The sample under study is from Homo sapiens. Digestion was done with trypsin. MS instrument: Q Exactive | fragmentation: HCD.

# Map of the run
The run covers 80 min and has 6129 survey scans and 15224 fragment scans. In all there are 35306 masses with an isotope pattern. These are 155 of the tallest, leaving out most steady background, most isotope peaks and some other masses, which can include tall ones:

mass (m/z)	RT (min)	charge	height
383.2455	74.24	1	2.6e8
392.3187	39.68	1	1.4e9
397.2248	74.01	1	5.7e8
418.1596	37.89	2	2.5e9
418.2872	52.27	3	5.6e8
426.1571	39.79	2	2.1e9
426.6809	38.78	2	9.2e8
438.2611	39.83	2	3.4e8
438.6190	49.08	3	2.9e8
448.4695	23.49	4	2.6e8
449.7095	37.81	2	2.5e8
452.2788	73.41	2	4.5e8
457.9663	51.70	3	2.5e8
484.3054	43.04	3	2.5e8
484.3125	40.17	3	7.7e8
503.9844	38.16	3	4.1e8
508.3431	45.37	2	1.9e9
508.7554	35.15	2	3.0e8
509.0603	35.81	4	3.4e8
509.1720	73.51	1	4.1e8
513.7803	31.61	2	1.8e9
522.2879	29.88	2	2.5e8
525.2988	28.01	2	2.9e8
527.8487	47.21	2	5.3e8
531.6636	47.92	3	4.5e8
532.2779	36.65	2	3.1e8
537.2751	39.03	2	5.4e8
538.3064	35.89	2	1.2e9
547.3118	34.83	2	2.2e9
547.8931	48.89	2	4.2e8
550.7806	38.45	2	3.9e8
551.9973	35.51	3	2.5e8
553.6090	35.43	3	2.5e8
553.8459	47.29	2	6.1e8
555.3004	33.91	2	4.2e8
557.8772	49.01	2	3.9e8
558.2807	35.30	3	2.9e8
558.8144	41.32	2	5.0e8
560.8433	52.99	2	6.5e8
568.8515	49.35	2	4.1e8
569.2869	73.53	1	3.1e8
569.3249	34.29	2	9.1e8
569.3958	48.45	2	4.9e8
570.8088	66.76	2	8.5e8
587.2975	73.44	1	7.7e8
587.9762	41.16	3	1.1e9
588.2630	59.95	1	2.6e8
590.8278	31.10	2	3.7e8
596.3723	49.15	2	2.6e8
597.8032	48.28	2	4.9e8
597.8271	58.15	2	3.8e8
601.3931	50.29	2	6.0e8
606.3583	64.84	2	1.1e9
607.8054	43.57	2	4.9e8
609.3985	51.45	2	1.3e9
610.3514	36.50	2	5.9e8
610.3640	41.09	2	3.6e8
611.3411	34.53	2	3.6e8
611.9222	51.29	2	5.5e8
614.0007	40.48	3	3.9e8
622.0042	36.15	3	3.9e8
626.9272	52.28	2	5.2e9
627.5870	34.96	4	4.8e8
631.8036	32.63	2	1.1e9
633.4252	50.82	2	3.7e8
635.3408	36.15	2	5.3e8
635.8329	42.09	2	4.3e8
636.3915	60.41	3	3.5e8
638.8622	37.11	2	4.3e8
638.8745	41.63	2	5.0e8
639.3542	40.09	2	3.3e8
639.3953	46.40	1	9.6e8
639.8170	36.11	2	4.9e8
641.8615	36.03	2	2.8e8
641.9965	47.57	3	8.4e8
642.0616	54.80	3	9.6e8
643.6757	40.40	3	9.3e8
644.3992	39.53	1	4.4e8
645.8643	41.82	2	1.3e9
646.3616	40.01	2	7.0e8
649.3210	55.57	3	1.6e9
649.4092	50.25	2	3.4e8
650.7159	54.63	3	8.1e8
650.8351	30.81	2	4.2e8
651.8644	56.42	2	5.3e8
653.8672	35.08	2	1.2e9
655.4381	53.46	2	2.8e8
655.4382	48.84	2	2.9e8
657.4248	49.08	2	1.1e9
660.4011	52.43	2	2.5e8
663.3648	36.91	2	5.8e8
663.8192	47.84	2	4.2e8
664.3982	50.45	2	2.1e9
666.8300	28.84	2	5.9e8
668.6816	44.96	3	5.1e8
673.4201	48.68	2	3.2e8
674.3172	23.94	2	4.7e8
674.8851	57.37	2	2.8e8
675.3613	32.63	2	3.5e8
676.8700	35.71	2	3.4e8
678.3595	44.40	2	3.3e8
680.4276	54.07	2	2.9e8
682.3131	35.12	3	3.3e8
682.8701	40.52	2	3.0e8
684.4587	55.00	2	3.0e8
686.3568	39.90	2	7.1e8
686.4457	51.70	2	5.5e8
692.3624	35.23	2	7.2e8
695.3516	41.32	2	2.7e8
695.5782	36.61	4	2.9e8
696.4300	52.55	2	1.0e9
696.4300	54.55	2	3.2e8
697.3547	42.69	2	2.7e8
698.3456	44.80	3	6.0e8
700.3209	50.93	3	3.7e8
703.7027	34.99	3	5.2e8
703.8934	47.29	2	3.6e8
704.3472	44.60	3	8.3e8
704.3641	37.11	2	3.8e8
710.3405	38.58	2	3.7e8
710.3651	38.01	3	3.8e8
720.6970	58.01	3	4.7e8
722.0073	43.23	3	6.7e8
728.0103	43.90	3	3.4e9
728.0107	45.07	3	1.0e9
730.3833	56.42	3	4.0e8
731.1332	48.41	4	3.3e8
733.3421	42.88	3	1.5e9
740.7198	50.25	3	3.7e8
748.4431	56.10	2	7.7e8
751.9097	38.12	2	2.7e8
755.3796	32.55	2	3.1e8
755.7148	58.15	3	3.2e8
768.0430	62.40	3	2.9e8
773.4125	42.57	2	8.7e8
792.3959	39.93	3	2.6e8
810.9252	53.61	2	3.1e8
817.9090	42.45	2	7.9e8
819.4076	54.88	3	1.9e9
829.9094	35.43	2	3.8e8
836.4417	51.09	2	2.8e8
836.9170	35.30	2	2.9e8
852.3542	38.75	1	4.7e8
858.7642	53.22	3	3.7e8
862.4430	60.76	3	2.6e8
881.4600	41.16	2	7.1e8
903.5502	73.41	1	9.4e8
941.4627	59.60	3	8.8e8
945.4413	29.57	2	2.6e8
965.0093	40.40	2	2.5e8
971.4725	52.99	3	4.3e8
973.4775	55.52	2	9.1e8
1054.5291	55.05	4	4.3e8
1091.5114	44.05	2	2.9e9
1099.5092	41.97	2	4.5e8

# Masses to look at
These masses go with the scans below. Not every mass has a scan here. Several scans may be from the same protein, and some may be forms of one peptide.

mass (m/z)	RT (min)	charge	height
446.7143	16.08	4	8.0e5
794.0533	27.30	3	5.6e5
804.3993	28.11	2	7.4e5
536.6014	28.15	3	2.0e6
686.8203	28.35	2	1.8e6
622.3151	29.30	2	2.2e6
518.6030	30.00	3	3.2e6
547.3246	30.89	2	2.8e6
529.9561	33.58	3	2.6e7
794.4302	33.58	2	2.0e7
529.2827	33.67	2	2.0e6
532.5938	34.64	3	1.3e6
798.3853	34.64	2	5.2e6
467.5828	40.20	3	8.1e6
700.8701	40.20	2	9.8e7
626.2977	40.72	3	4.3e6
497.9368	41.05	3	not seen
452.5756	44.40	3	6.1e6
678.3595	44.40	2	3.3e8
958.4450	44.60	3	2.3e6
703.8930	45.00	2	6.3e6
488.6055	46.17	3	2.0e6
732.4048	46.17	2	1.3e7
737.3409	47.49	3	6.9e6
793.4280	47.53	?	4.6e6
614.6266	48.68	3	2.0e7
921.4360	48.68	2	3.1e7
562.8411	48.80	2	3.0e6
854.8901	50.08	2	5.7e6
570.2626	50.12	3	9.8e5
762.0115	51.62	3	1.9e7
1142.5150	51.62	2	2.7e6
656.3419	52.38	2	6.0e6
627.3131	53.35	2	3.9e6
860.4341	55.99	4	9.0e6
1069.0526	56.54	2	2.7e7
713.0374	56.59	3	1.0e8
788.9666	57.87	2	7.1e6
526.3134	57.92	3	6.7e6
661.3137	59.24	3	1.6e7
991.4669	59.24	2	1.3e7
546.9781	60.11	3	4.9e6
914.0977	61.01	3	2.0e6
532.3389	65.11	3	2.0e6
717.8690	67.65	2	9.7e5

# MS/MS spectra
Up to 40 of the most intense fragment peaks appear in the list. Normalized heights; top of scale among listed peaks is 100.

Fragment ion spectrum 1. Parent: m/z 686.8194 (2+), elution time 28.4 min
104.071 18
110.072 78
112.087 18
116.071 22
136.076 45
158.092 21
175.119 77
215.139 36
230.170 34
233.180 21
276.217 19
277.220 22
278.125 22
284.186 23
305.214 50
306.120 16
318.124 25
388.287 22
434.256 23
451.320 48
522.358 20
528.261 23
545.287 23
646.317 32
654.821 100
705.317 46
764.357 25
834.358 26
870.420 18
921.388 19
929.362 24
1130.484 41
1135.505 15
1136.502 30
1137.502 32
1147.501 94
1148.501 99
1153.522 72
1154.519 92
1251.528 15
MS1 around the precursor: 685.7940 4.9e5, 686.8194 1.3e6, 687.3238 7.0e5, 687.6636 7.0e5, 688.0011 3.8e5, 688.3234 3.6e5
Explained peaks:
175.119  y1 +R
545.287  y4 +PIC[Carbamidomethyl]
705.317  y5 +C[Carbamidomethyl]
834.358  y6 +E
921.388  y7 +S
158.092  y1-17
318.124  y2-17
528.261  y4-17
764.357  b4-64
654.821  parent-64^2
112.087  immonium R-17
305.214  intact tag
Possible peptides:
- [TMTpro]-M[Oxidation]SEC[Carbamidomethyl]PIC[Carbamidomethyl]R	99%
Source protein: E3 ubiquitin-protein ligase MIB1 (MIB1, Q86YT6) (or a close relative)

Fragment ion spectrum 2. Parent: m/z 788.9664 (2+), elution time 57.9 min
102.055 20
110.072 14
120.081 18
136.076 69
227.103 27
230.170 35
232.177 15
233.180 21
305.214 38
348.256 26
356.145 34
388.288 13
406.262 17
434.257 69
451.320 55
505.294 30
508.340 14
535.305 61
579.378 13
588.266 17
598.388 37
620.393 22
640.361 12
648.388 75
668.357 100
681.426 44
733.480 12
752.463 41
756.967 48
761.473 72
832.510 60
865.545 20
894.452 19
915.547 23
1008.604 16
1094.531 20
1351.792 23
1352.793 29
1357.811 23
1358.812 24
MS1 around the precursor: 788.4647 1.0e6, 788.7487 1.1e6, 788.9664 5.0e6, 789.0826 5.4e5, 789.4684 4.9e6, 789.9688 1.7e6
Explained peaks:
451.320  y1 +K[TMTpro]
598.388  y2 +F
434.257  b1 +[TMTpro]-E
535.305  b2 +T
648.388  b3 +L
761.473  b4 +L
832.510  b5 +A
681.426  y3-64
752.463  y4-64
865.545  y5-64
915.547  b6-64
406.262  a1
620.393  a3
733.480  a4
756.967  parent-64^2
102.055  immonium E
120.081  immonium F
305.214  intact tag
Possible peptides:
- [TMTpro]-ETLLAM[Oxidation]FK[TMTpro]	99%
Source protein: Threonine--tRNA ligase 1, cytoplasmic (TARS1, P26639)

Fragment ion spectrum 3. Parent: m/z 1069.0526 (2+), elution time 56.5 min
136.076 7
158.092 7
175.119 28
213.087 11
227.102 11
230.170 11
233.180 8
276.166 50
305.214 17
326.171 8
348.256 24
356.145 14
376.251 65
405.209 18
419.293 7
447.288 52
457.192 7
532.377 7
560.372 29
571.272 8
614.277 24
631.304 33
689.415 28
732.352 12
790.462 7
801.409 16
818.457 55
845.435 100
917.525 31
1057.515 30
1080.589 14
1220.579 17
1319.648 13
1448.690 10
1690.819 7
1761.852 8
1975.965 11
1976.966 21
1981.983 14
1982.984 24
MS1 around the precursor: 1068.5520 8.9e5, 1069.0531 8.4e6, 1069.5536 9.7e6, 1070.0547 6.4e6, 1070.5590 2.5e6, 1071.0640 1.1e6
Explained peaks:
175.119  y1 +R
276.166  y2 +T
405.209  y3 +E
631.304  y5 +PE
732.352  y6 +T
845.435  y7 +L
1057.515  y9 +PD
1220.579  y10 +Y
1319.648  y11 +V
1448.690  y12 +E
1690.819  y14 +LE
1761.852  y15 +A
376.251  b1 +[TMTpro]-A
447.288  b2 +A
560.372  b3 +L
689.415  b4 +E
818.457  b5 +E
917.525  b6 +V
1080.589  b7 +Y
158.092  y1-17
614.277  y5-17
348.256  a1
419.293  a2
532.377  a3
790.462  a5
213.087  internal-PD
227.102  internal-PE
326.171  internal-PDL
356.145  internal-PEE
457.192  internal-TPEE
136.076  immonium Y
305.214  intact tag
Possible peptides:
- [TMTpro]-AALEEVYPDLTPEETR	99%
Source protein: 5'-3' exoribonuclease 2 (XRN2, Q9H0D6)

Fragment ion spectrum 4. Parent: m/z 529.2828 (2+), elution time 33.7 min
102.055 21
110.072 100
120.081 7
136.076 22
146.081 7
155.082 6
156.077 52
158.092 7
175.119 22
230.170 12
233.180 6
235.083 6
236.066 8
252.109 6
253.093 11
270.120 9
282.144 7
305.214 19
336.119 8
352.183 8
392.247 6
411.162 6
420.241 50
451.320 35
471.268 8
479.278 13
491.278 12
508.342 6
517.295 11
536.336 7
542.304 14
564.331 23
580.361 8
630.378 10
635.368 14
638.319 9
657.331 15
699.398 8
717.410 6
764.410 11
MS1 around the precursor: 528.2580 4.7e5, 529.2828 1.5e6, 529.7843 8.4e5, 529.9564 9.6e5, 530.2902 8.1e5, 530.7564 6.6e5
Explained peaks:
156.077  y1 +H
270.120  y2 +N
638.319  y6
420.241  b1 +[TMTpro]-D
517.295  b2 +P
630.378  b3 +L
717.410  b4 +S
252.109  y2-18
253.093  y2-17
411.162  y4-17
699.398  b4-18
392.247  a1
110.072  immonium H
305.214  intact tag
Possible peptides:
- [TMTpro]-DPLSANH	99%
Source protein: Serine/threonine-protein kinase PAK 2 (PAK2, Q13177)

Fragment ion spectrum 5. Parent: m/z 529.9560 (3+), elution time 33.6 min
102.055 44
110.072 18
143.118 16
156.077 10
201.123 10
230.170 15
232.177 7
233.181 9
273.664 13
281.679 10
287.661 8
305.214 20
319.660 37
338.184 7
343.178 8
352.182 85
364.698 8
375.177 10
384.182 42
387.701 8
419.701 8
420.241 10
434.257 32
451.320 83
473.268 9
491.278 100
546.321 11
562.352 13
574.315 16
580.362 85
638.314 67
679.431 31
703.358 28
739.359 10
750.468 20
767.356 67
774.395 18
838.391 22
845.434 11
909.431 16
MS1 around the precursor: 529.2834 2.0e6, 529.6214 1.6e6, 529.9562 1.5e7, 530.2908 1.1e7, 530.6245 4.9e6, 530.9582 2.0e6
Explained peaks:
451.320  y1 +K[TMTpro]
580.362  y2 +E
679.431  y3 +V
750.468  y4 +A
434.257  b1 +[TMTpro]-E
491.278  b2 +G
638.314  b3 +M[Oxidation]
767.356  b4 +E
838.391  b5 +A
909.431  b6 +A
562.352  y2-18
281.679  y2-18^2
473.268  b2-18
574.315  b3-64
703.358  b4-64
774.395  b5-64
845.434  b6-64
739.359  a4
102.055  immonium E
305.214  intact tag
Possible peptides:
- [TMTpro]-EGM[Oxidation]EAAVEK[TMTpro]	99%
Source protein: 5'-3' exoribonuclease 2 (XRN2, Q9H0D6)

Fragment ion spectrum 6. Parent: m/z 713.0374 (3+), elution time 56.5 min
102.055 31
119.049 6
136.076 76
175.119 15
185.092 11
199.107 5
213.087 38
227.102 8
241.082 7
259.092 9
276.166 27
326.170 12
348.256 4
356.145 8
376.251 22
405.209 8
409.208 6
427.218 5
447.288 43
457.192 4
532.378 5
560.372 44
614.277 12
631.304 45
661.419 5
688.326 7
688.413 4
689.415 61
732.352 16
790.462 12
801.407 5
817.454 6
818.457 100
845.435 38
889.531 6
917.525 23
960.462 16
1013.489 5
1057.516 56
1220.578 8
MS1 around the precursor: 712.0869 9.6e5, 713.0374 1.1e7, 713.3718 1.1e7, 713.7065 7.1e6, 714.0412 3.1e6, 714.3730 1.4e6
Same neutral mass as scan 3, at another charge and at about the same time. Shared peaks include that scan's y1, y2, y3, y5, y6, y7, y9 and y10.
Explained peaks:
175.119  y1 +R
276.166  y2 +T
405.209  y3 +E
631.304  y5 +PE
732.352  y6 +T
845.435  y7 +L
960.462  y8 +D
1057.516  y9 +P
1220.578  y10 +Y
376.251  b1 +[TMTpro]-A
447.288  b2 +A
560.372  b3 +L
689.415  b4 +E
818.457  b5 +E
917.525  b6 +V
614.277  y5-17
348.256  a1
532.378  a3
661.419  a4
790.462  a5
889.531  a6
185.092  internal-PD-28
199.107  internal-TP
213.087  internal-PD
227.102  internal-PE
241.082  internal-EE-18
259.092  internal-EE
326.170  internal-PDL
356.145  internal-PEE
427.218  internal-PDLT
457.192  internal-TPEE
102.055  immonium E
136.076  immonium Y
Possible peptides:
- [TMTpro]-AALEEVYPDLTPEETR	99%
Source protein: 5'-3' exoribonuclease 2 (XRN2, Q9H0D6)

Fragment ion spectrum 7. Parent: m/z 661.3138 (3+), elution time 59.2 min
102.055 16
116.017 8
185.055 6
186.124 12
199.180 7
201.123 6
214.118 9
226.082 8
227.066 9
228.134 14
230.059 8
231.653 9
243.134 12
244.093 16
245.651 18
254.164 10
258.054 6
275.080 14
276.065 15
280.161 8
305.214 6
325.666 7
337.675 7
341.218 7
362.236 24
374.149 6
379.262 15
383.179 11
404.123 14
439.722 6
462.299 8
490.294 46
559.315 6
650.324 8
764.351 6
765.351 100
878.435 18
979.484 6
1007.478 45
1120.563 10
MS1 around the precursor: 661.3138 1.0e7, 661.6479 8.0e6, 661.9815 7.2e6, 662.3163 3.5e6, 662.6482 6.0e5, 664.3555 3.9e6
Explained peaks:
362.236  b1 +[TMTpro]-G
490.294  b2 +Q
650.324  b3 +C[Carbamidomethyl]
765.351  b4 +D
878.435  b5 +L
1007.478  b6 +E
1120.563  b7 +L
244.093  y2-18
462.299  a2
979.484  a6
186.124  internal-NV-28
214.118  internal-NV
228.134  internal-IN
243.134  internal-LE
275.080  internal-C[Carbamidomethyl]N
276.065  internal-C[Carbamidomethyl]D
341.218  internal-LIN
374.149  internal-NVC[Carbamidomethyl]
404.123  internal-QC[Carbamidomethyl]D
102.055  immonium E
305.214  intact tag
Possible peptides:
- [TMTpro]-GQC[Carbamidomethyl]DLELINVC[Carbamidomethyl]NEN	99%
Source protein: Clathrin heavy chain 1 (CLTC, Q00610)

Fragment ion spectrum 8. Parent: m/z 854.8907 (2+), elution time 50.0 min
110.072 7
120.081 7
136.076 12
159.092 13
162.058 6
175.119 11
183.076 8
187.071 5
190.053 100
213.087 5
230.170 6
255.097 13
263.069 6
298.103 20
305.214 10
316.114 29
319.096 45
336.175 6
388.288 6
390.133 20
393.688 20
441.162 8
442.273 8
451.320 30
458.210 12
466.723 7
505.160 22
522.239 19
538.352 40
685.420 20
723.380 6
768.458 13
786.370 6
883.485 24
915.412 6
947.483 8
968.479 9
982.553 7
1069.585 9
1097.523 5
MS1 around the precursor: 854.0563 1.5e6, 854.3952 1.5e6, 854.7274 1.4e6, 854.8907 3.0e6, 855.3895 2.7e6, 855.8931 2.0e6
Explained peaks:
451.320  y1 +K[TMTpro]
538.352  y2 +S
685.420  y3 +F
947.483  y5 +DM[Oxidation]
190.053  b1 +[Acetyl]-M[Oxidation]
319.096  b2 +E
390.133  b3 +A
505.160  b4 +D
768.458  y4-64
883.485  y5-64
982.553  y6-64
1069.585  y7-64
255.097  b2-64
441.162  b4-64
162.058  a1
187.071  internal-AD
263.069  internal-DM[Oxidation]
298.103  internal-EAD-18
316.114  internal-EAD
120.081  immonium F
305.214  intact tag
Possible peptides:
- [Acetyl]-M[Oxidation]EADASVDM[Oxidation]FSK[TMTpro]	99%
Source protein: Thioredoxin domain-containing protein 9 (TXNDC9, O14530)

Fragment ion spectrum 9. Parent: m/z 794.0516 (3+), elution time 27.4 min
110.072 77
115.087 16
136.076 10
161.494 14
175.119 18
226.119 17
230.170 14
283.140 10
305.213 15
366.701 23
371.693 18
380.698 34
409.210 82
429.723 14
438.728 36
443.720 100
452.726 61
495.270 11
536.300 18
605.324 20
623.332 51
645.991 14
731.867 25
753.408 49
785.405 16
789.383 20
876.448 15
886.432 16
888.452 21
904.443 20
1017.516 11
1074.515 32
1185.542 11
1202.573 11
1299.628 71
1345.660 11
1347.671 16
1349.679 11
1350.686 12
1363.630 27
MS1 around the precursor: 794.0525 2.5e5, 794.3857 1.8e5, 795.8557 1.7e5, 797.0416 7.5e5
Explained peaks:
175.119  y1 +R
1363.630  y13
536.300  b3 +[TMTpro]-GSS
623.332  b4 +S
380.698  b5^2 +H
409.210  b6^2 +G
904.443  b7 +S
452.726  b7^2
789.383  y8-64
888.452  y9-64
1074.515  y11-64
1202.573  y12-64
1299.628  y13-64
605.324  b4-18
371.693  b5-18^2
886.432  b7-18
443.720  b7-18^2
876.448  a7
226.119  internal-PQ
283.140  internal-PQG
110.072  immonium H
305.213  intact tag
Possible peptides:
- [TMTpro]-GSSSHGSIPQGEVGSSNM[Oxidation]VSR	90%
Source protein: Guanine nucleotide exchange factor subunit RIC1 (RIC1, Q4ADV7)

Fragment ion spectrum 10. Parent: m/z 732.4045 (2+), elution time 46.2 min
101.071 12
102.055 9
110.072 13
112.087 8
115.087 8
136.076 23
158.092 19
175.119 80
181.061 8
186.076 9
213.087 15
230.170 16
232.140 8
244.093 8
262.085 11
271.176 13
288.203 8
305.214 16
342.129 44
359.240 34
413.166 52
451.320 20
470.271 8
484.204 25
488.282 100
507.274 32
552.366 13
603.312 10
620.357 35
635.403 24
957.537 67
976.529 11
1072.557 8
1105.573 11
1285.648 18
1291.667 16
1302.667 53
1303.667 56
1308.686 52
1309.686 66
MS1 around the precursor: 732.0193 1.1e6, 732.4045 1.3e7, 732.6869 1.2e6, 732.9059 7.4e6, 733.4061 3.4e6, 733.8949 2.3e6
Explained peaks:
175.119  y1 +R
288.203  y2 +L
359.240  y3 +A
488.282  y4 +E
603.312  y5 +D
957.537  y8 +LIQ
1072.557  y9 +D
507.274  b2 +[TMTpro]-SD
620.357  b3 +L
976.529  b6 +IQD
1105.573  b7 +E
158.092  y1-17
271.176  y2-17
470.271  y4-18
244.093  internal-QD
101.071  immonium Q
102.055  immonium E
112.087  immonium R-17
305.214  intact tag
Possible peptides:
- [TMTpro]-SDLIQDEALR	99%
Source protein: E3 SUMO-protein ligase NSE2 (NSMCE2, Q96MF7)

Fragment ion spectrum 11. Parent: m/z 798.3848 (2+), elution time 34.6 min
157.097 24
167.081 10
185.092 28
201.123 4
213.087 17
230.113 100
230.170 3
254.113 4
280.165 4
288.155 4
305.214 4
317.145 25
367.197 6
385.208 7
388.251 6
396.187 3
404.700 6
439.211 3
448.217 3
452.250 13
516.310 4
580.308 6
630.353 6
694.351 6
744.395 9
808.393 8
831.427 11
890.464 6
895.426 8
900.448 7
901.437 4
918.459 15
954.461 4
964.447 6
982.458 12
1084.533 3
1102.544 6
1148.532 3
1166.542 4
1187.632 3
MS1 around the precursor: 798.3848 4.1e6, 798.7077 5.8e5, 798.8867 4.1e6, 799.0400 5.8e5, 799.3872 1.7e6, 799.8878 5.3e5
Explained peaks:
230.113  y2 +PN
317.145  y3 +S
452.250  b1 +[TMTpro]-M[Oxidation]
580.308  b2 +Q
694.351  b3 +N
808.393  b4 +N
895.426  b5 +S
982.458  b6 +S
1166.542  b8 +PS
213.087  y2-17
516.310  b2-64
630.353  b3-64
744.395  b4-64
831.427  b5-64
918.459  b6-64
964.447  b6-18
1102.544  b8-64
1148.532  b8-18
954.461  a6
157.097  internal-SP-28
167.081  internal-SP-18
185.092  internal-SP
201.123  internal-SI
288.155  internal-SIS
385.208  internal-SPSI
305.214  intact tag
Possible peptides:
- [TMTpro]-M[Oxidation]QNNSSPSISPN	99%
Source protein: 5'-3' exoribonuclease 2 (XRN2, Q9H0D6)

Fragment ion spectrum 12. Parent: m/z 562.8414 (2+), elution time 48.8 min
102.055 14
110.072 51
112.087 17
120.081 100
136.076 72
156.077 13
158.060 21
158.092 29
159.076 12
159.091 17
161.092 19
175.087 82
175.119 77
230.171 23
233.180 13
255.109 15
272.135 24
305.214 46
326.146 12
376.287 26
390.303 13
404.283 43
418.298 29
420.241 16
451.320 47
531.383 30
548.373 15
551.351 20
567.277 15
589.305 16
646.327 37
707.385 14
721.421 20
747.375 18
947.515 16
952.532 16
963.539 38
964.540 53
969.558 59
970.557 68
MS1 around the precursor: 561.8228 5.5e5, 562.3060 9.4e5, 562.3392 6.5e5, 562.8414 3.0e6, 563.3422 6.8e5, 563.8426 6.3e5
Explained peaks: -
Possible peptides: no reliable match

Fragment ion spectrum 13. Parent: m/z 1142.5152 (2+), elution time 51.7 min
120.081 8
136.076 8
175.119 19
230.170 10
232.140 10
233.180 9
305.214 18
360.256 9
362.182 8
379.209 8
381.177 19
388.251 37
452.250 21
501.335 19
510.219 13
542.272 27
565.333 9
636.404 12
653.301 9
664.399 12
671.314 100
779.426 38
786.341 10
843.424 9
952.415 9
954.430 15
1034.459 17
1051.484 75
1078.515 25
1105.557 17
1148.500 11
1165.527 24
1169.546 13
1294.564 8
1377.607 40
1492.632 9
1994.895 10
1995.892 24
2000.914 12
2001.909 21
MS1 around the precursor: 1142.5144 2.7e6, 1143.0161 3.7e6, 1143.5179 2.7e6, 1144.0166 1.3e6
Explained peaks:
175.119  y1 +R
232.140  y2 +G
379.209  y3 +F
542.272  y4 +Y
671.314  y5 +E
786.341  y6 +D
954.430  y8 +PA
1051.484  y9 +P
1165.527  y10 +N
1294.564  y11 +E
452.250  b1 +[TMTpro]-M[Oxidation]
565.333  b2 +L
843.424  b4 +YD
362.182  y3-17
653.301  y5-18
1034.459  y9-17
1148.500  y10-17
1377.607  y12-64
1492.632  y13-64
501.335  b2-64
664.399  b3-64
779.426  b4-64
1169.546  b7-64
381.177  internal-PPAD
510.219  internal-PPADE
120.081  immonium F
136.076  immonium Y
305.214  intact tag
Possible peptides:
- [TMTpro]-M[Oxidation]LYDM[Oxidation]ENPPADEYFGR	99%
Source protein: Lipoma-preferred partner (LPP, Q93052)

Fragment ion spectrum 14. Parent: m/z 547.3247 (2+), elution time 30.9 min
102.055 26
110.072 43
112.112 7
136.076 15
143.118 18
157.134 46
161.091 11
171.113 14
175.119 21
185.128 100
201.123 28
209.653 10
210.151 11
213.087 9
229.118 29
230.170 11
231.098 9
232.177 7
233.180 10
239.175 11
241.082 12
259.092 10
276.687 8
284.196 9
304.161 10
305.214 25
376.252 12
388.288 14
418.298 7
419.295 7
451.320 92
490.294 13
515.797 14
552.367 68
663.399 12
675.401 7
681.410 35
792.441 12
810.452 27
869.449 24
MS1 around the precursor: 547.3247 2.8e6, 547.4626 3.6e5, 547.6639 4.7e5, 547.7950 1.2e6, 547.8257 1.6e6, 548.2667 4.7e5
Explained peaks:
451.320  y1 +K[TMTpro]
552.367  y2 +T
681.410  y3 +E
810.452  y4 +E
185.128  b2 +LA
284.196  b3 +V
663.399  y3-18
792.441  y4-18
157.134  a2
143.118  internal-AV-28
171.113  internal-AV
201.123  internal-VE-28
213.087  internal-ET-18
229.118  internal-VE
231.098  internal-ET
241.082  internal-EE-18
259.092  internal-EE
102.055  immonium E
305.214  intact tag
Possible peptides:
- LAVEETK[TMTpro]	99%
Source protein: N-alpha-acetyltransferase 15, NatA auxiliary subunit (NAA15, Q9BXJ9)

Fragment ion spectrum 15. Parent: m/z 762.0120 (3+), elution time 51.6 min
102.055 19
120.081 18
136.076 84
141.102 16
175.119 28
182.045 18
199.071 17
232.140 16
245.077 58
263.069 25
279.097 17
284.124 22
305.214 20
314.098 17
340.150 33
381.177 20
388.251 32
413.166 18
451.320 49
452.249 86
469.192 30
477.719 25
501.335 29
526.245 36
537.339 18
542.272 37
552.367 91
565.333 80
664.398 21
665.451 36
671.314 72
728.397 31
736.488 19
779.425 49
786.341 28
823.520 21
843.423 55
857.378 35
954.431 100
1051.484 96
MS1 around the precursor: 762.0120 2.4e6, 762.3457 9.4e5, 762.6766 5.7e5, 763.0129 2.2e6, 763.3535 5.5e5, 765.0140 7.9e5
Same neutral mass as scan 13, at another charge and at about the same time. The peaks in common include that scan's b4, y1, y2, y4, y5, y6, y8 and y9.
Explained peaks:
175.119  y1 +R
232.140  y2 +G
542.272  y4 +YF
671.314  y5 +E
786.341  y6 +D
857.378  y7 +A
954.431  y8 +P
477.719  y8^2
1051.484  y9 +P
526.245  y9^2
452.249  b1 +[TMTpro]-M[Oxidation]
565.333  b2 +L
728.397  b3 +Y
843.423  b4 +D
501.335  b2-64
664.398  b3-64
779.425  b4-64
537.339  a2
245.077  internal-DE
263.069  internal-DM[Oxidation]
279.097  internal-YD
284.124  internal-PAD
381.177  internal-PPAD
413.166  internal-PADE
102.055  immonium E
120.081  immonium F
136.076  immonium Y
305.214  intact tag
Possible peptides:
- [TMTpro]-M[Oxidation]LYDM[Oxidation]ENPPADEYFGR	99%
Source protein: Lipoma-preferred partner (LPP, Q93052)

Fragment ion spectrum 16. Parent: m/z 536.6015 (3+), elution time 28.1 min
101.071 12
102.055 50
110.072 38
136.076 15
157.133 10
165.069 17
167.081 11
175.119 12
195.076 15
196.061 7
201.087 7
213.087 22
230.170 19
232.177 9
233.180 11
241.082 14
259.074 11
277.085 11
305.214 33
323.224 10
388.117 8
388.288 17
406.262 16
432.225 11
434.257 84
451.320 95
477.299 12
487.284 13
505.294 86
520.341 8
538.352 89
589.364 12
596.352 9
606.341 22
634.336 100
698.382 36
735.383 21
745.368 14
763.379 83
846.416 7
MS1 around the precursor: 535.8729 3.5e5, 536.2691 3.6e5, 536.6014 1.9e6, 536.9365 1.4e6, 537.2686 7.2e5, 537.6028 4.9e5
Explained peaks:
451.320  y1 +K[TMTpro]
538.352  y2 +S
698.382  y3 +C[Carbamidomethyl]
434.257  b1 +[TMTpro]-E
505.294  b2 +A
634.336  b3 +E
763.379  b4 +E
520.341  y2-18
487.284  b2-18
745.368  b4-18
846.416  b5-64
406.262  a1
477.299  a2
606.341  a3
735.383  a4
201.087  internal-AE
259.074  internal-EM[Oxidation]-18
277.085  internal-EM[Oxidation]
102.055  immonium E
305.214  intact tag
Possible peptides:
- [TMTpro]-EAEEM[Oxidation]C[Carbamidomethyl]SK[TMTpro]	99%
Source protein: N-alpha-acetyltransferase 15, NatA auxiliary subunit (NAA15, Q9BXJ9) (or a close relative)

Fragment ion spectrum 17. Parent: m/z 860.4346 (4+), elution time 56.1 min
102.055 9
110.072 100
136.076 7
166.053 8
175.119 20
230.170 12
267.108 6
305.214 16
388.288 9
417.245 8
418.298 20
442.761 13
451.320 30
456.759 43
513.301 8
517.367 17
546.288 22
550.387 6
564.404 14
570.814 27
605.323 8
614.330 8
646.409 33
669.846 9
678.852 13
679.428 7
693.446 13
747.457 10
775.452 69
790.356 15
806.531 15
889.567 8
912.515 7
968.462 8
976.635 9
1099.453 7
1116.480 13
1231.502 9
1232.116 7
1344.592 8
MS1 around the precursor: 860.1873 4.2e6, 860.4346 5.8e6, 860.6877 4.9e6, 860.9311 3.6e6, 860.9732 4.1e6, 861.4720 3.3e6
Explained peaks:
175.119  y1 +R
417.245  y3 +LE
546.288  y4 +E
790.356  y6 +ED
418.298  b1 +[TMTpro]-L
517.367  b2 +V
646.409  b3 +E
775.452  b4 +E
912.515  b5 +H
456.759  b5^2
513.301  b6^2 +L
570.814  b7^2 +D
614.330  b8^2 +S
678.852  b9^2 +E
1116.480  y9-64
1231.502  y10-64
1344.592  y11-64
605.323  b8-18^2
669.846  b9-18^2
747.457  a4
267.108  internal-EH
102.055  immonium E
110.072  immonium H
305.214  intact tag
Possible peptides:
- [TMTpro]-LVEEHLDSEIQK[TMTpro]LDQM[Oxidation]DEDELER picked at isotope +1	90%
Source protein: Thioredoxin domain-containing protein 9 (TXNDC9, O14530)

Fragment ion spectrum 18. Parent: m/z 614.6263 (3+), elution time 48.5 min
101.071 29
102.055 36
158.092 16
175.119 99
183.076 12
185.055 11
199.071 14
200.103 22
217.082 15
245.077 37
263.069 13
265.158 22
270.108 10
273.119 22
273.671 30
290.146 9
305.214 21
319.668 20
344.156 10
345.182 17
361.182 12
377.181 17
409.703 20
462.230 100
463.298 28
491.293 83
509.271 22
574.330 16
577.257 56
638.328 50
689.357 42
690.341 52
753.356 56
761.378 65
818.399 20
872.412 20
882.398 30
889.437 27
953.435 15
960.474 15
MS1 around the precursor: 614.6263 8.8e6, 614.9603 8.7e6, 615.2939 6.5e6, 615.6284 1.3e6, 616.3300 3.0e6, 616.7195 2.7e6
Explained peaks:
175.119  y1 +R
290.146  y2 +D
361.182  y3 +A
462.230  y4 +T
577.257  y5 +D
690.341  y6 +L
761.378  y7 +A
889.437  y8 +Q
960.474  y9 +A
491.293  b1 +[TMTpro]-W
638.328  b2 +M[Oxidation]
753.356  b3 +D
882.398  b4 +E
953.435  b5 +A
158.092  y1-17
273.119  y2-17
344.156  y3-17
872.412  y8-17
574.330  b2-64
689.357  b3-64
818.399  b4-64
463.298  a1
199.071  internal-DT-18
200.103  internal-AQ
217.082  internal-DT
245.077  internal-DE
263.069  internal-M[Oxidation]D
101.071  immonium Q
102.055  immonium E
305.214  intact tag
Possible peptides:
- [TMTpro]-WM[Oxidation]DEAQALDTADR	99%
Source protein: N-alpha-acetyltransferase 15, NatA auxiliary subunit (NAA15, Q9BXJ9)

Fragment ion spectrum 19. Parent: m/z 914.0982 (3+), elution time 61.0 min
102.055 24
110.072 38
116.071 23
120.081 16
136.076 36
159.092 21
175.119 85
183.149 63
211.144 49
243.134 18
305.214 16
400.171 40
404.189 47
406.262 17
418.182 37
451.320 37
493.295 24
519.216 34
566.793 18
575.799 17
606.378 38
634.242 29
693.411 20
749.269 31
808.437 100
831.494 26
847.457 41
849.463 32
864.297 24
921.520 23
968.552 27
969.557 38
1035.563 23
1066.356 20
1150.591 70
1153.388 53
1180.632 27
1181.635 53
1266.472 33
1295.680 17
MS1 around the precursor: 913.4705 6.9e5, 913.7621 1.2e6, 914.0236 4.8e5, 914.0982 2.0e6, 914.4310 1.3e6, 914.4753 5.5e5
Explained peaks:
175.119  y1 +R
404.189  y3 +ND
519.216  y4 +D
634.242  y5 +D
749.269  y6 +D
864.297  y7 +D
1066.356  y9 +SD
1153.388  y10 +S
1266.472  y11 +L
406.262  b1 +[TMTpro]-T
493.295  b2 +S
606.378  b3 +L
693.411  b4 +S
808.437  b5 +D
921.520  b6 +L
1035.563  b7 +N
1150.591  b8 +D
183.149  internal-PI-28
211.144  internal-PI
305.214  intact tag
Possible peptides:
- [TMTpro]-TSLSDLNDPIILSSDDDDDNDR picked at isotope +1	99%
Source protein: Sentrin-specific protease 6 (SENP6, Q9GZR1)

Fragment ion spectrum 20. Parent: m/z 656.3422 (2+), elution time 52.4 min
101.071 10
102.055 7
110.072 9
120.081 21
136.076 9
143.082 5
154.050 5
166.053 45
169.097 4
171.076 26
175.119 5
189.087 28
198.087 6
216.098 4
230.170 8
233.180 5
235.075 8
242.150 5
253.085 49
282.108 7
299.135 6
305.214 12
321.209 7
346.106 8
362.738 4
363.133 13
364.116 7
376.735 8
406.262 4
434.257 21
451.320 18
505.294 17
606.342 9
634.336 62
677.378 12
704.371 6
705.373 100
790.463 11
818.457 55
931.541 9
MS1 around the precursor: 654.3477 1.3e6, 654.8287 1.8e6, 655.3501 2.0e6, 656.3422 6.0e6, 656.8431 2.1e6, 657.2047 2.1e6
Explained peaks:
166.053  y1 +M[Oxidation]
253.085  y2 +S
434.257  b1 +[TMTpro]-E
505.294  b2 +A
634.336  b3 +E
705.373  b4 +A
818.457  b5 +L
931.541  b6 +L
189.087  y2-64
235.075  y2-18
363.133  y3-18
364.116  y3-17
406.262  a1
606.342  a3
677.378  a4
790.463  a5
198.087  internal-QS-18
216.098  internal-QS
242.150  internal-LQ
101.071  immonium Q
102.055  immonium E
305.214  intact tag
Possible peptides:
- [TMTpro]-EAEALLQSM[Oxidation]	99%
Source protein: Cytoplasmic dynein 1 intermediate chain 2 (DYNC1I2, Q13409)

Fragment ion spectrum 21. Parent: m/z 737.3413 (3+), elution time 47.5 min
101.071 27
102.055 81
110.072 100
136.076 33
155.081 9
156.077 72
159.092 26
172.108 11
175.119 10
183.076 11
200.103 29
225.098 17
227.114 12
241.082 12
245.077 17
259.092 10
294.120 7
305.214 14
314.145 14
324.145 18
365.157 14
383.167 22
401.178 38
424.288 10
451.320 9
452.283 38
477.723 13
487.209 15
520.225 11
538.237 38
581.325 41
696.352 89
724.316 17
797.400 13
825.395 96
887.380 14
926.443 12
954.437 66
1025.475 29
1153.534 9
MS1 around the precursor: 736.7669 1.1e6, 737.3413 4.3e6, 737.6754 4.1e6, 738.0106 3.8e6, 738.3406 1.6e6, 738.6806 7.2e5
Explained peaks:
156.077  y1 +H
227.114  y2 +A
314.145  y3 +S
401.178  y4 +S
538.237  y5 +H
724.316  y6 +W
887.380  y7 +Y
452.283  b1 +[TMTpro]-F
581.325  b2 +E
696.352  b3 +D
825.395  b4 +E
954.437  b5 +E
1025.475  b6 +A
1153.534  b7 +Q
383.167  y4-18
520.225  y5-18
424.288  a1
797.400  a4
926.443  a5
172.108  internal-AQ-28
200.103  internal-AQ
225.098  internal-HS
241.082  internal-EE-18
245.077  internal-ED
259.092  internal-EE
324.145  internal-WH
487.209  internal-YWH
101.071  immonium Q
102.055  immonium E
110.072  immonium H
136.076  immonium Y
159.092  immonium W
305.214  intact tag
Possible peptides:
- [TMTpro]-FEDEEAQAVYWHSSAH	99%
Source protein: Threonine--tRNA ligase 1, cytoplasmic (TARS1, P26639)

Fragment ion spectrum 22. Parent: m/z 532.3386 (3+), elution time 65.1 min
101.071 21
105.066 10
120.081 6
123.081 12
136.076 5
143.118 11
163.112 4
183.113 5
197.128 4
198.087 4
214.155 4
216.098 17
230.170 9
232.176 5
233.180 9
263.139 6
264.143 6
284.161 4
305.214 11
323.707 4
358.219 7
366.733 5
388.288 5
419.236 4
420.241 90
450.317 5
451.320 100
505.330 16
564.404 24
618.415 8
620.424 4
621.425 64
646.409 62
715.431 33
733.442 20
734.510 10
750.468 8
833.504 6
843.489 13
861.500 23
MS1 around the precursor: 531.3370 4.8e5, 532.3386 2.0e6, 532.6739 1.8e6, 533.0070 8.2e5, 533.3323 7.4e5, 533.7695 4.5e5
Explained peaks:
451.320  y1 +K[TMTpro]
564.404  y2 +I
621.425  y3 +G
734.510  y4 +I
505.330  b2 +[TMTpro]-SI
618.415  b3 +I
861.500  b5 +NE
715.431  b4-17
843.489  b5-18
833.504  a5
305.214  intact tag
Possible peptides:
- [TMTpro]-SIINEIGIK[TMTpro]	99%
Source protein: Sentrin-specific protease 6 (SENP6, Q9GZR1)

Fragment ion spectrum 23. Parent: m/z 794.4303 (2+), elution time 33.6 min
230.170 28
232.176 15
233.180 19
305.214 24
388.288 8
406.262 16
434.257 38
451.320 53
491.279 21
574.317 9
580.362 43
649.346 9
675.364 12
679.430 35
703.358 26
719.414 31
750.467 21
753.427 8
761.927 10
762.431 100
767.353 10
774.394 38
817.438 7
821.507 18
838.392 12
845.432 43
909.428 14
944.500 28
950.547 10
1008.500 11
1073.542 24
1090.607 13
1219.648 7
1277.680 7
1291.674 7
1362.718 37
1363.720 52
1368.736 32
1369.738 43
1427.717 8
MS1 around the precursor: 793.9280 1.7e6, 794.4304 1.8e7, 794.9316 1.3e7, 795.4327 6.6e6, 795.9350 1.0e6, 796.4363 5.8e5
The same neutral mass as scan 5, in a different charge state and at about the same time. Shared peaks include that scan's b2, b4, b5, b6, y1, y2, y3 and y4.
Explained peaks:
451.320  y1 +K[TMTpro]
580.362  y2 +E
679.430  y3 +V
750.467  y4 +A
821.507  y5 +A
950.547  y6 +E
434.257  b1 +[TMTpro]-E
491.279  b2 +G
767.353  b4 +M[Oxidation]E
838.392  b5 +A
909.428  b6 +A
1008.500  b7 +V
1090.607  y8-64
574.317  b3-64
703.358  b4-64
774.394  b5-64
845.432  b6-64
944.500  b7-64
1073.542  b8-64
406.262  a1
762.431  parent-64^2
305.214  intact tag
Possible peptides:
- [TMTpro]-EGM[Oxidation]EAAVEK[TMTpro]	99%
Source protein: 5'-3' exoribonuclease 2 (XRN2, Q9H0D6)

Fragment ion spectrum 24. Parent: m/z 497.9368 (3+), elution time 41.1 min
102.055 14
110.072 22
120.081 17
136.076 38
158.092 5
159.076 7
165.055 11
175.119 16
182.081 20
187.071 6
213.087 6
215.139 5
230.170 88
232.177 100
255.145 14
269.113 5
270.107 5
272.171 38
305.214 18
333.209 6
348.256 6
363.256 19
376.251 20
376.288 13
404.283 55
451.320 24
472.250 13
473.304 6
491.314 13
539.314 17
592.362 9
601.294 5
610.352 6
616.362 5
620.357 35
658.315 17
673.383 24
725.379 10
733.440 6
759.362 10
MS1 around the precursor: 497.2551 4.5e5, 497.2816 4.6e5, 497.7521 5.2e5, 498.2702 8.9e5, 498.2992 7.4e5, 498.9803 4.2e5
Explained peaks:
175.119  y1 +R
272.171  y2 +P
472.250  y4 +AE
601.294  y5 +E
658.315  y6 +G
759.362  y7 +T
404.283  b1 +[TMTpro]-V
491.314  b2 +S
620.357  b3 +E
733.440  b4 +L
158.092  y1-17
255.145  y2-17
473.304  b2-18
376.288  a1
592.362  a3
102.055  immonium E
305.214  intact tag
Possible peptides:
- [TMTpro]-VSELTGEAEPR	99%
Source protein: Nuclear transcription factor Y subunit gamma (NFYC, Q13952)

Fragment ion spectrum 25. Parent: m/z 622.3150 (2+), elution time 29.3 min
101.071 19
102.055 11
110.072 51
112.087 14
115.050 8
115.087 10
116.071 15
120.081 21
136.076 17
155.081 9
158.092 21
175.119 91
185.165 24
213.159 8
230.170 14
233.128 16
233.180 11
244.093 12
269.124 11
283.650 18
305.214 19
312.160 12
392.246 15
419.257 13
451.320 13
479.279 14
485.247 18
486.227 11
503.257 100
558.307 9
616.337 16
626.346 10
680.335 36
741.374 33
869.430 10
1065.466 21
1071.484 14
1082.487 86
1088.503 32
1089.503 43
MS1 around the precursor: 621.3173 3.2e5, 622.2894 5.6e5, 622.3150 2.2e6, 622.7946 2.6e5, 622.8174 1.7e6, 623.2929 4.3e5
Explained peaks:
175.119  y1 +R
503.257  y4 +QAE
392.246  b1 +[TMTpro]-S
479.279  b2 +S
626.346  b3 +F
741.374  b4 +D
869.430  b5 +Q
158.092  y1-17
485.247  y4-18
486.227  y4-17
101.071  immonium Q
102.055  immonium E
112.087  immonium R-17
120.081  immonium F
305.214  intact tag
Possible peptides:
- [TMTpro]-SSFDQAER	99%
Source protein: Isoform 2 of Elongation factor 1-delta (EEF1D, P29692-2)

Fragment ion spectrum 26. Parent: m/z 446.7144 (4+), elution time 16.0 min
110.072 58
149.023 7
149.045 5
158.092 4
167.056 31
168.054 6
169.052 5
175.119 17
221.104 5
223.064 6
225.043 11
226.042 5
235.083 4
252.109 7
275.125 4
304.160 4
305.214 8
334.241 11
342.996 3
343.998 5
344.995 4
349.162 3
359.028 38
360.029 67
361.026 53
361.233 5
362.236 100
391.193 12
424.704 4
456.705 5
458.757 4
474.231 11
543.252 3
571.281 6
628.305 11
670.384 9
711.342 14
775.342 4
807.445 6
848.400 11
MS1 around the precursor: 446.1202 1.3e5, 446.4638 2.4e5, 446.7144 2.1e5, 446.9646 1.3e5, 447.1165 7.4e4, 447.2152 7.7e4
Explained peaks: -
Possible peptides: none found

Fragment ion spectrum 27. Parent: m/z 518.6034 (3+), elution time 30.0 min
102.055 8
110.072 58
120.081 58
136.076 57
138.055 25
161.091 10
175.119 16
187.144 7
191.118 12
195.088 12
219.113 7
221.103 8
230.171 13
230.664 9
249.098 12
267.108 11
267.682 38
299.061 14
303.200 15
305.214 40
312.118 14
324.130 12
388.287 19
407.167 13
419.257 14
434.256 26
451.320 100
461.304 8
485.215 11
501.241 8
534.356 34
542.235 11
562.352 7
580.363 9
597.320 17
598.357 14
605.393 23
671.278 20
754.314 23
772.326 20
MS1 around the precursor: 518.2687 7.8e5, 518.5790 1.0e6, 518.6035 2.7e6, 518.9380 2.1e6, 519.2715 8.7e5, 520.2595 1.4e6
Explained peaks:
451.320  y1 +K[TMTpro]
598.357  y2 +M[Oxidation]
219.113  b2 +FA
485.215  b4 +EH
542.235  b5 +G
671.278  b6 +E
772.326  b7 +T
534.356  y2-64
605.393  y3-64
754.314  b7-18
191.118  a2
195.088  internal-HG
249.098  internal-EH-18
267.108  internal-EH
324.130  internal-EHG
102.055  immonium E
110.072  immonium H
120.081  immonium F
305.214  intact tag
Possible peptides:
- FAEHGETLAM[Oxidation]K[TMTpro]	99%
Source protein: N-alpha-acetyltransferase 15, NatA auxiliary subunit (NAA15, Q9BXJ9) (or a close relative)

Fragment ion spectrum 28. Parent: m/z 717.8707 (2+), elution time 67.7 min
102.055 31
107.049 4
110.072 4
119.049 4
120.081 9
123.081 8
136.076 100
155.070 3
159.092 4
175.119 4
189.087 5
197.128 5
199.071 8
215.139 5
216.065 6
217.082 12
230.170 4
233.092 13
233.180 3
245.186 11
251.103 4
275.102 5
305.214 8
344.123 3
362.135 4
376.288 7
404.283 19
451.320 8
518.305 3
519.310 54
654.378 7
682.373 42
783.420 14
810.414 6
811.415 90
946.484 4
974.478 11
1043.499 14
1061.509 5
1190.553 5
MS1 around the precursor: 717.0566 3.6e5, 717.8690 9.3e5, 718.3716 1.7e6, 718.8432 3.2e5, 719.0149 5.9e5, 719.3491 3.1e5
Explained peaks:
245.186  y2 +LL
404.283  b1 +[TMTpro]-V
519.310  b2 +D
682.373  b3 +Y
811.415  b4 +E
974.478  b5 +Y
1061.509  b6 +S
1190.553  b7 +E
1043.499  b6-18
376.288  a1
654.378  a3
783.420  a4
946.484  a5
189.087  internal-SE-28
199.071  internal-SE-18
217.082  internal-SE
233.092  internal-YS-18
251.103  internal-YS
102.055  immonium E
136.076  immonium Y
305.214  intact tag
Possible peptides:
- [TMTpro]-VDYEYSELL	99%
Source protein: N-alpha-acetyltransferase 15, NatA auxiliary subunit (NAA15, Q9BXJ9)

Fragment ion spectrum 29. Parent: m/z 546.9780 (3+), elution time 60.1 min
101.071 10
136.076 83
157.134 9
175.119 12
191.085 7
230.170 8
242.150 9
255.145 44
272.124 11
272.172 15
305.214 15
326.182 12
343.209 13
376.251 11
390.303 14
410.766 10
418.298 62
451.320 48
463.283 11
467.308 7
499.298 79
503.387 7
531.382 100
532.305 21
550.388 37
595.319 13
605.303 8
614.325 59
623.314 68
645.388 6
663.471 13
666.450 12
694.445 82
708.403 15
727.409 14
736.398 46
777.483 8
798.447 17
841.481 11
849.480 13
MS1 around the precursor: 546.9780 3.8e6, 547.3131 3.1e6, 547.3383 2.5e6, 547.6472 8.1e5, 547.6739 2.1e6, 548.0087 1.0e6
Explained peaks:
175.119  y1 +R
272.172  y2 +P
343.209  y3 +A
499.298  y5 +GV
614.325  y6 +D
727.409  y7 +I
798.447  y8 +A
418.298  b1 +[TMTpro]-L
531.382  b2 +L
694.445  b3 +Y
841.481  b4 +M[Oxidation]
255.145  y2-17
326.182  y3-17
777.483  b4-64
390.303  a1
503.387  a2
666.450  a3
272.124  internal-DGV
136.076  immonium Y
305.214  intact tag
Possible peptides:
- [TMTpro]-LLYM[Oxidation]AIDGVAPR	99%
Source protein: 5'-3' exoribonuclease 2 (XRN2, Q9H0D6)

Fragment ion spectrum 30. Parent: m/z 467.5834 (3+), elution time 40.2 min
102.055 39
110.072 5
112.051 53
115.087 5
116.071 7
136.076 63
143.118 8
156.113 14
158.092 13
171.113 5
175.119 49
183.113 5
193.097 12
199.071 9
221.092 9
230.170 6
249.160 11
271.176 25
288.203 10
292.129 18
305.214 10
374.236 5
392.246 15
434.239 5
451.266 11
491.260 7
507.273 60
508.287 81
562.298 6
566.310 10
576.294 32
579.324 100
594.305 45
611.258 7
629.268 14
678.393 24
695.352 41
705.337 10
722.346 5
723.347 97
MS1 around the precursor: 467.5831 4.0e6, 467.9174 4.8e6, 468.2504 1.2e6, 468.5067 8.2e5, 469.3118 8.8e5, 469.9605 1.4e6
Explained peaks:
175.119  y1 +R
288.203  y2 +I
451.266  y3 +Y
508.287  y4 +G
579.324  y5 +A
678.393  y6 +V
392.246  b1 +[TMTpro]-S
507.273  b2 +D
594.305  b3 +S
723.347  b4 +E
158.092  y1-17
271.176  y2-17
434.239  y3-17
491.260  y4-17
562.298  y5-17
576.294  b3-18
705.337  b4-18
566.310  a3
695.352  a4
143.118  internal-VA-28
171.113  internal-VA
193.097  internal-GY-28
221.092  internal-GY
292.129  internal-AGY
102.055  immonium E
136.076  immonium Y
305.214  intact tag
Possible peptides:
- [TMTpro]-SDSEVAGYIR	99%
Source protein: Probable serine carboxypeptidase CPVL (CPVL, Q9H3G5)

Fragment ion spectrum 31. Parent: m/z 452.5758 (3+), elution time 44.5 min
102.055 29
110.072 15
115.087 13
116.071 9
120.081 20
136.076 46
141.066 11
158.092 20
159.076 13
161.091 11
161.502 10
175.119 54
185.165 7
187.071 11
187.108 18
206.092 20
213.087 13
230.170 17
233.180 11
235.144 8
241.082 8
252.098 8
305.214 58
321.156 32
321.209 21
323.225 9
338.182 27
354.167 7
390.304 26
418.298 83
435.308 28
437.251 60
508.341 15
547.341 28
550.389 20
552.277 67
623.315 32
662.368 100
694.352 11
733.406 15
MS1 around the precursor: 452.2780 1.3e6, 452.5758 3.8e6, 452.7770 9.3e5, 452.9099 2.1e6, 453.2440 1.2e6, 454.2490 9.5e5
Explained peaks:
175.119  y1 +R
338.182  y2 +Y
437.251  y3 +V
552.277  y4 +D
623.315  y5 +A
694.352  y6 +A
418.298  b1 +[TMTpro]-L
547.341  b2 +E
662.368  b3 +D
733.406  b4 +A
158.092  y1-17
321.156  y2-17
390.304  a1
159.076  internal-DA-28
187.071  internal-DA
102.055  immonium E
136.076  immonium Y
305.214  intact tag
Possible peptides:
- [TMTpro]-LEDAADVYR	99%
Source protein: N-alpha-acetyltransferase 15, NatA auxiliary subunit (NAA15, Q9BXJ9)

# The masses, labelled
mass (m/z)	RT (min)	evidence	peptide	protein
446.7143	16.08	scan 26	unknown	-
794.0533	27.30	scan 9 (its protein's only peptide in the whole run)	[TMTpro]-GSSSHGSIPQGEVGSSNM[Oxidation]VSR	RIC1 (rests on one peptide)
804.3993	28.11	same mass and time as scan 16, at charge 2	[TMTpro]-EAEEM[Oxidation]C[Carbamidomethyl]SK[TMTpro]	NAA15 (or a close relative)
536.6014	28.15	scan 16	[TMTpro]-EAEEM[Oxidation]C[Carbamidomethyl]SK[TMTpro]	NAA15 (or a close relative)
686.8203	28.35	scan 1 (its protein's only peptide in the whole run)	[TMTpro]-M[Oxidation]SEC[Carbamidomethyl]PIC[Carbamidomethyl]R	MIB1 (or a close relative) (rests on one peptide)
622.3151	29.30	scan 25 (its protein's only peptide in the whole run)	[TMTpro]-SSFDQAER	EEF1D (rests on one peptide)
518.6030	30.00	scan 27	FAEHGETLAM[Oxidation]K[TMTpro]	NAA15 (or a close relative)
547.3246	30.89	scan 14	LAVEETK[TMTpro]	NAA15
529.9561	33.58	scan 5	[TMTpro]-EGM[Oxidation]EAAVEK[TMTpro]	XRN2
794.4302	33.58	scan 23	[TMTpro]-EGM[Oxidation]EAAVEK[TMTpro]	XRN2
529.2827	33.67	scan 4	[TMTpro]-DPLSANH	PAK2
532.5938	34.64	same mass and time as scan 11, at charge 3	[TMTpro]-M[Oxidation]QNNSSPSISPN	XRN2
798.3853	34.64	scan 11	[TMTpro]-M[Oxidation]QNNSSPSISPN	XRN2
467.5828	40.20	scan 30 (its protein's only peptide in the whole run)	[TMTpro]-SDSEVAGYIR	CPVL (rests on one peptide)
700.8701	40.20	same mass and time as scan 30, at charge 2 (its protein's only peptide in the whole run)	[TMTpro]-SDSEVAGYIR	CPVL (rests on one peptide)
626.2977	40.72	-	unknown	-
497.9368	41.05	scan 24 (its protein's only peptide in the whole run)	[TMTpro]-VSELTGEAEPR	NFYC (rests on one peptide)
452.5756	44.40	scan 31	[TMTpro]-LEDAADVYR	NAA15
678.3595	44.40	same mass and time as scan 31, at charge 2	[TMTpro]-LEDAADVYR	NAA15
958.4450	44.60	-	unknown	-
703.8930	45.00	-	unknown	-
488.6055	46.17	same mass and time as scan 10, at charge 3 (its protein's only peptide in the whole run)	[TMTpro]-SDLIQDEALR	NSMCE2 (rests on one peptide)
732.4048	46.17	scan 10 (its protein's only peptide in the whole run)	[TMTpro]-SDLIQDEALR	NSMCE2 (rests on one peptide)
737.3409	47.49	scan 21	[TMTpro]-FEDEEAQAVYWHSSAH	TARS1
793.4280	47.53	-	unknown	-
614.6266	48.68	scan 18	[TMTpro]-WM[Oxidation]DEAQALDTADR	NAA15
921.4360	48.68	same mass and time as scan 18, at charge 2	[TMTpro]-WM[Oxidation]DEAQALDTADR	NAA15
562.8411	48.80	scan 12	unknown	-
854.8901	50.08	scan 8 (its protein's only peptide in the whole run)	[Acetyl]-M[Oxidation]EADASVDM[Oxidation]FSK[TMTpro]	TXNDC9 (rests on one peptide)
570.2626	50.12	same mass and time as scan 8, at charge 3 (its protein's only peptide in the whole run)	[Acetyl]-M[Oxidation]EADASVDM[Oxidation]FSK[TMTpro]	TXNDC9 (rests on one peptide)
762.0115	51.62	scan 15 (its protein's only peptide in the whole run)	[TMTpro]-M[Oxidation]LYDM[Oxidation]ENPPADEYFGR	LPP (rests on one peptide)
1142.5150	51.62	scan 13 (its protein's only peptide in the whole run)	[TMTpro]-M[Oxidation]LYDM[Oxidation]ENPPADEYFGR	LPP (rests on one peptide)
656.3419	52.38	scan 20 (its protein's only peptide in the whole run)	[TMTpro]-EAEALLQSM[Oxidation]	DYNC1I2 (rests on one peptide)
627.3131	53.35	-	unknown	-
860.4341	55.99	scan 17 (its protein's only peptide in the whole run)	[TMTpro]-LVEEHLDSEIQK[TMTpro]LDQM[Oxidation]DEDELER picked at isotope +1	TXNDC9 (rests on one peptide)
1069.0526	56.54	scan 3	[TMTpro]-AALEEVYPDLTPEETR	XRN2
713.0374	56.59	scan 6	[TMTpro]-AALEEVYPDLTPEETR	XRN2
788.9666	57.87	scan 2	[TMTpro]-ETLLAM[Oxidation]FK[TMTpro]	TARS1
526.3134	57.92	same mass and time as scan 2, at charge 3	[TMTpro]-ETLLAM[Oxidation]FK[TMTpro]	TARS1
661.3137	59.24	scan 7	[TMTpro]-GQC[Carbamidomethyl]DLELINVC[Carbamidomethyl]NEN	CLTC
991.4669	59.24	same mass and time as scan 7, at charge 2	[TMTpro]-GQC[Carbamidomethyl]DLELINVC[Carbamidomethyl]NEN	CLTC
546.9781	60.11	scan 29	[TMTpro]-LLYM[Oxidation]AIDGVAPR	XRN2
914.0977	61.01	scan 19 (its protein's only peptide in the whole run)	[TMTpro]-TSLSDLNDPIILSSDDDDDNDR picked at isotope +1	SENP6 (rests on one peptide)
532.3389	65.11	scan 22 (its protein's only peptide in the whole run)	[TMTpro]-SIINEIGIK[TMTpro]	SENP6 (rests on one peptide)
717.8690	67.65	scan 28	[TMTpro]-VDYEYSELL	NAA15

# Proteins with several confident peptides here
- Scans 2 and 21: 2 peptides of Threonine--tRNA ligase 1, cytoplasmic (TARS1, P26639). These scans cover residues 144-159 and 224-231 of its 723 residues.
- Scans 3, 5, 6, 11, 23 and 29: 4 peptides of 5'-3' exoribonuclease 2 (XRN2, Q9H0D6). These scans cover residues 97-108, 124-132, 466-477 and 660-675 of its 950 residues.
- Scans 8 and 17: 2 peptides of Thioredoxin domain-containing protein 9 (TXNDC9, O14530). These scans cover residues 1-12 and 24-46 of its 226 residues.
- Scans 14, 16, 18, 27, 28 and 31: 6 peptides of N-alpha-acetyltransferase 15, NatA auxiliary subunit (NAA15, Q9BXJ9). These scans cover residues 42-52, 185-193, 224-230, 240-248, 430-442 and 460-467 of its 866 residues. 2 of the peptides could also come from a close relative.
- Scans 19 and 22: 2 peptides of Sentrin-specific protease 6 (SENP6, Q9GZR1). These scans cover residues 323-344 and 565-573 of its 1112 residues.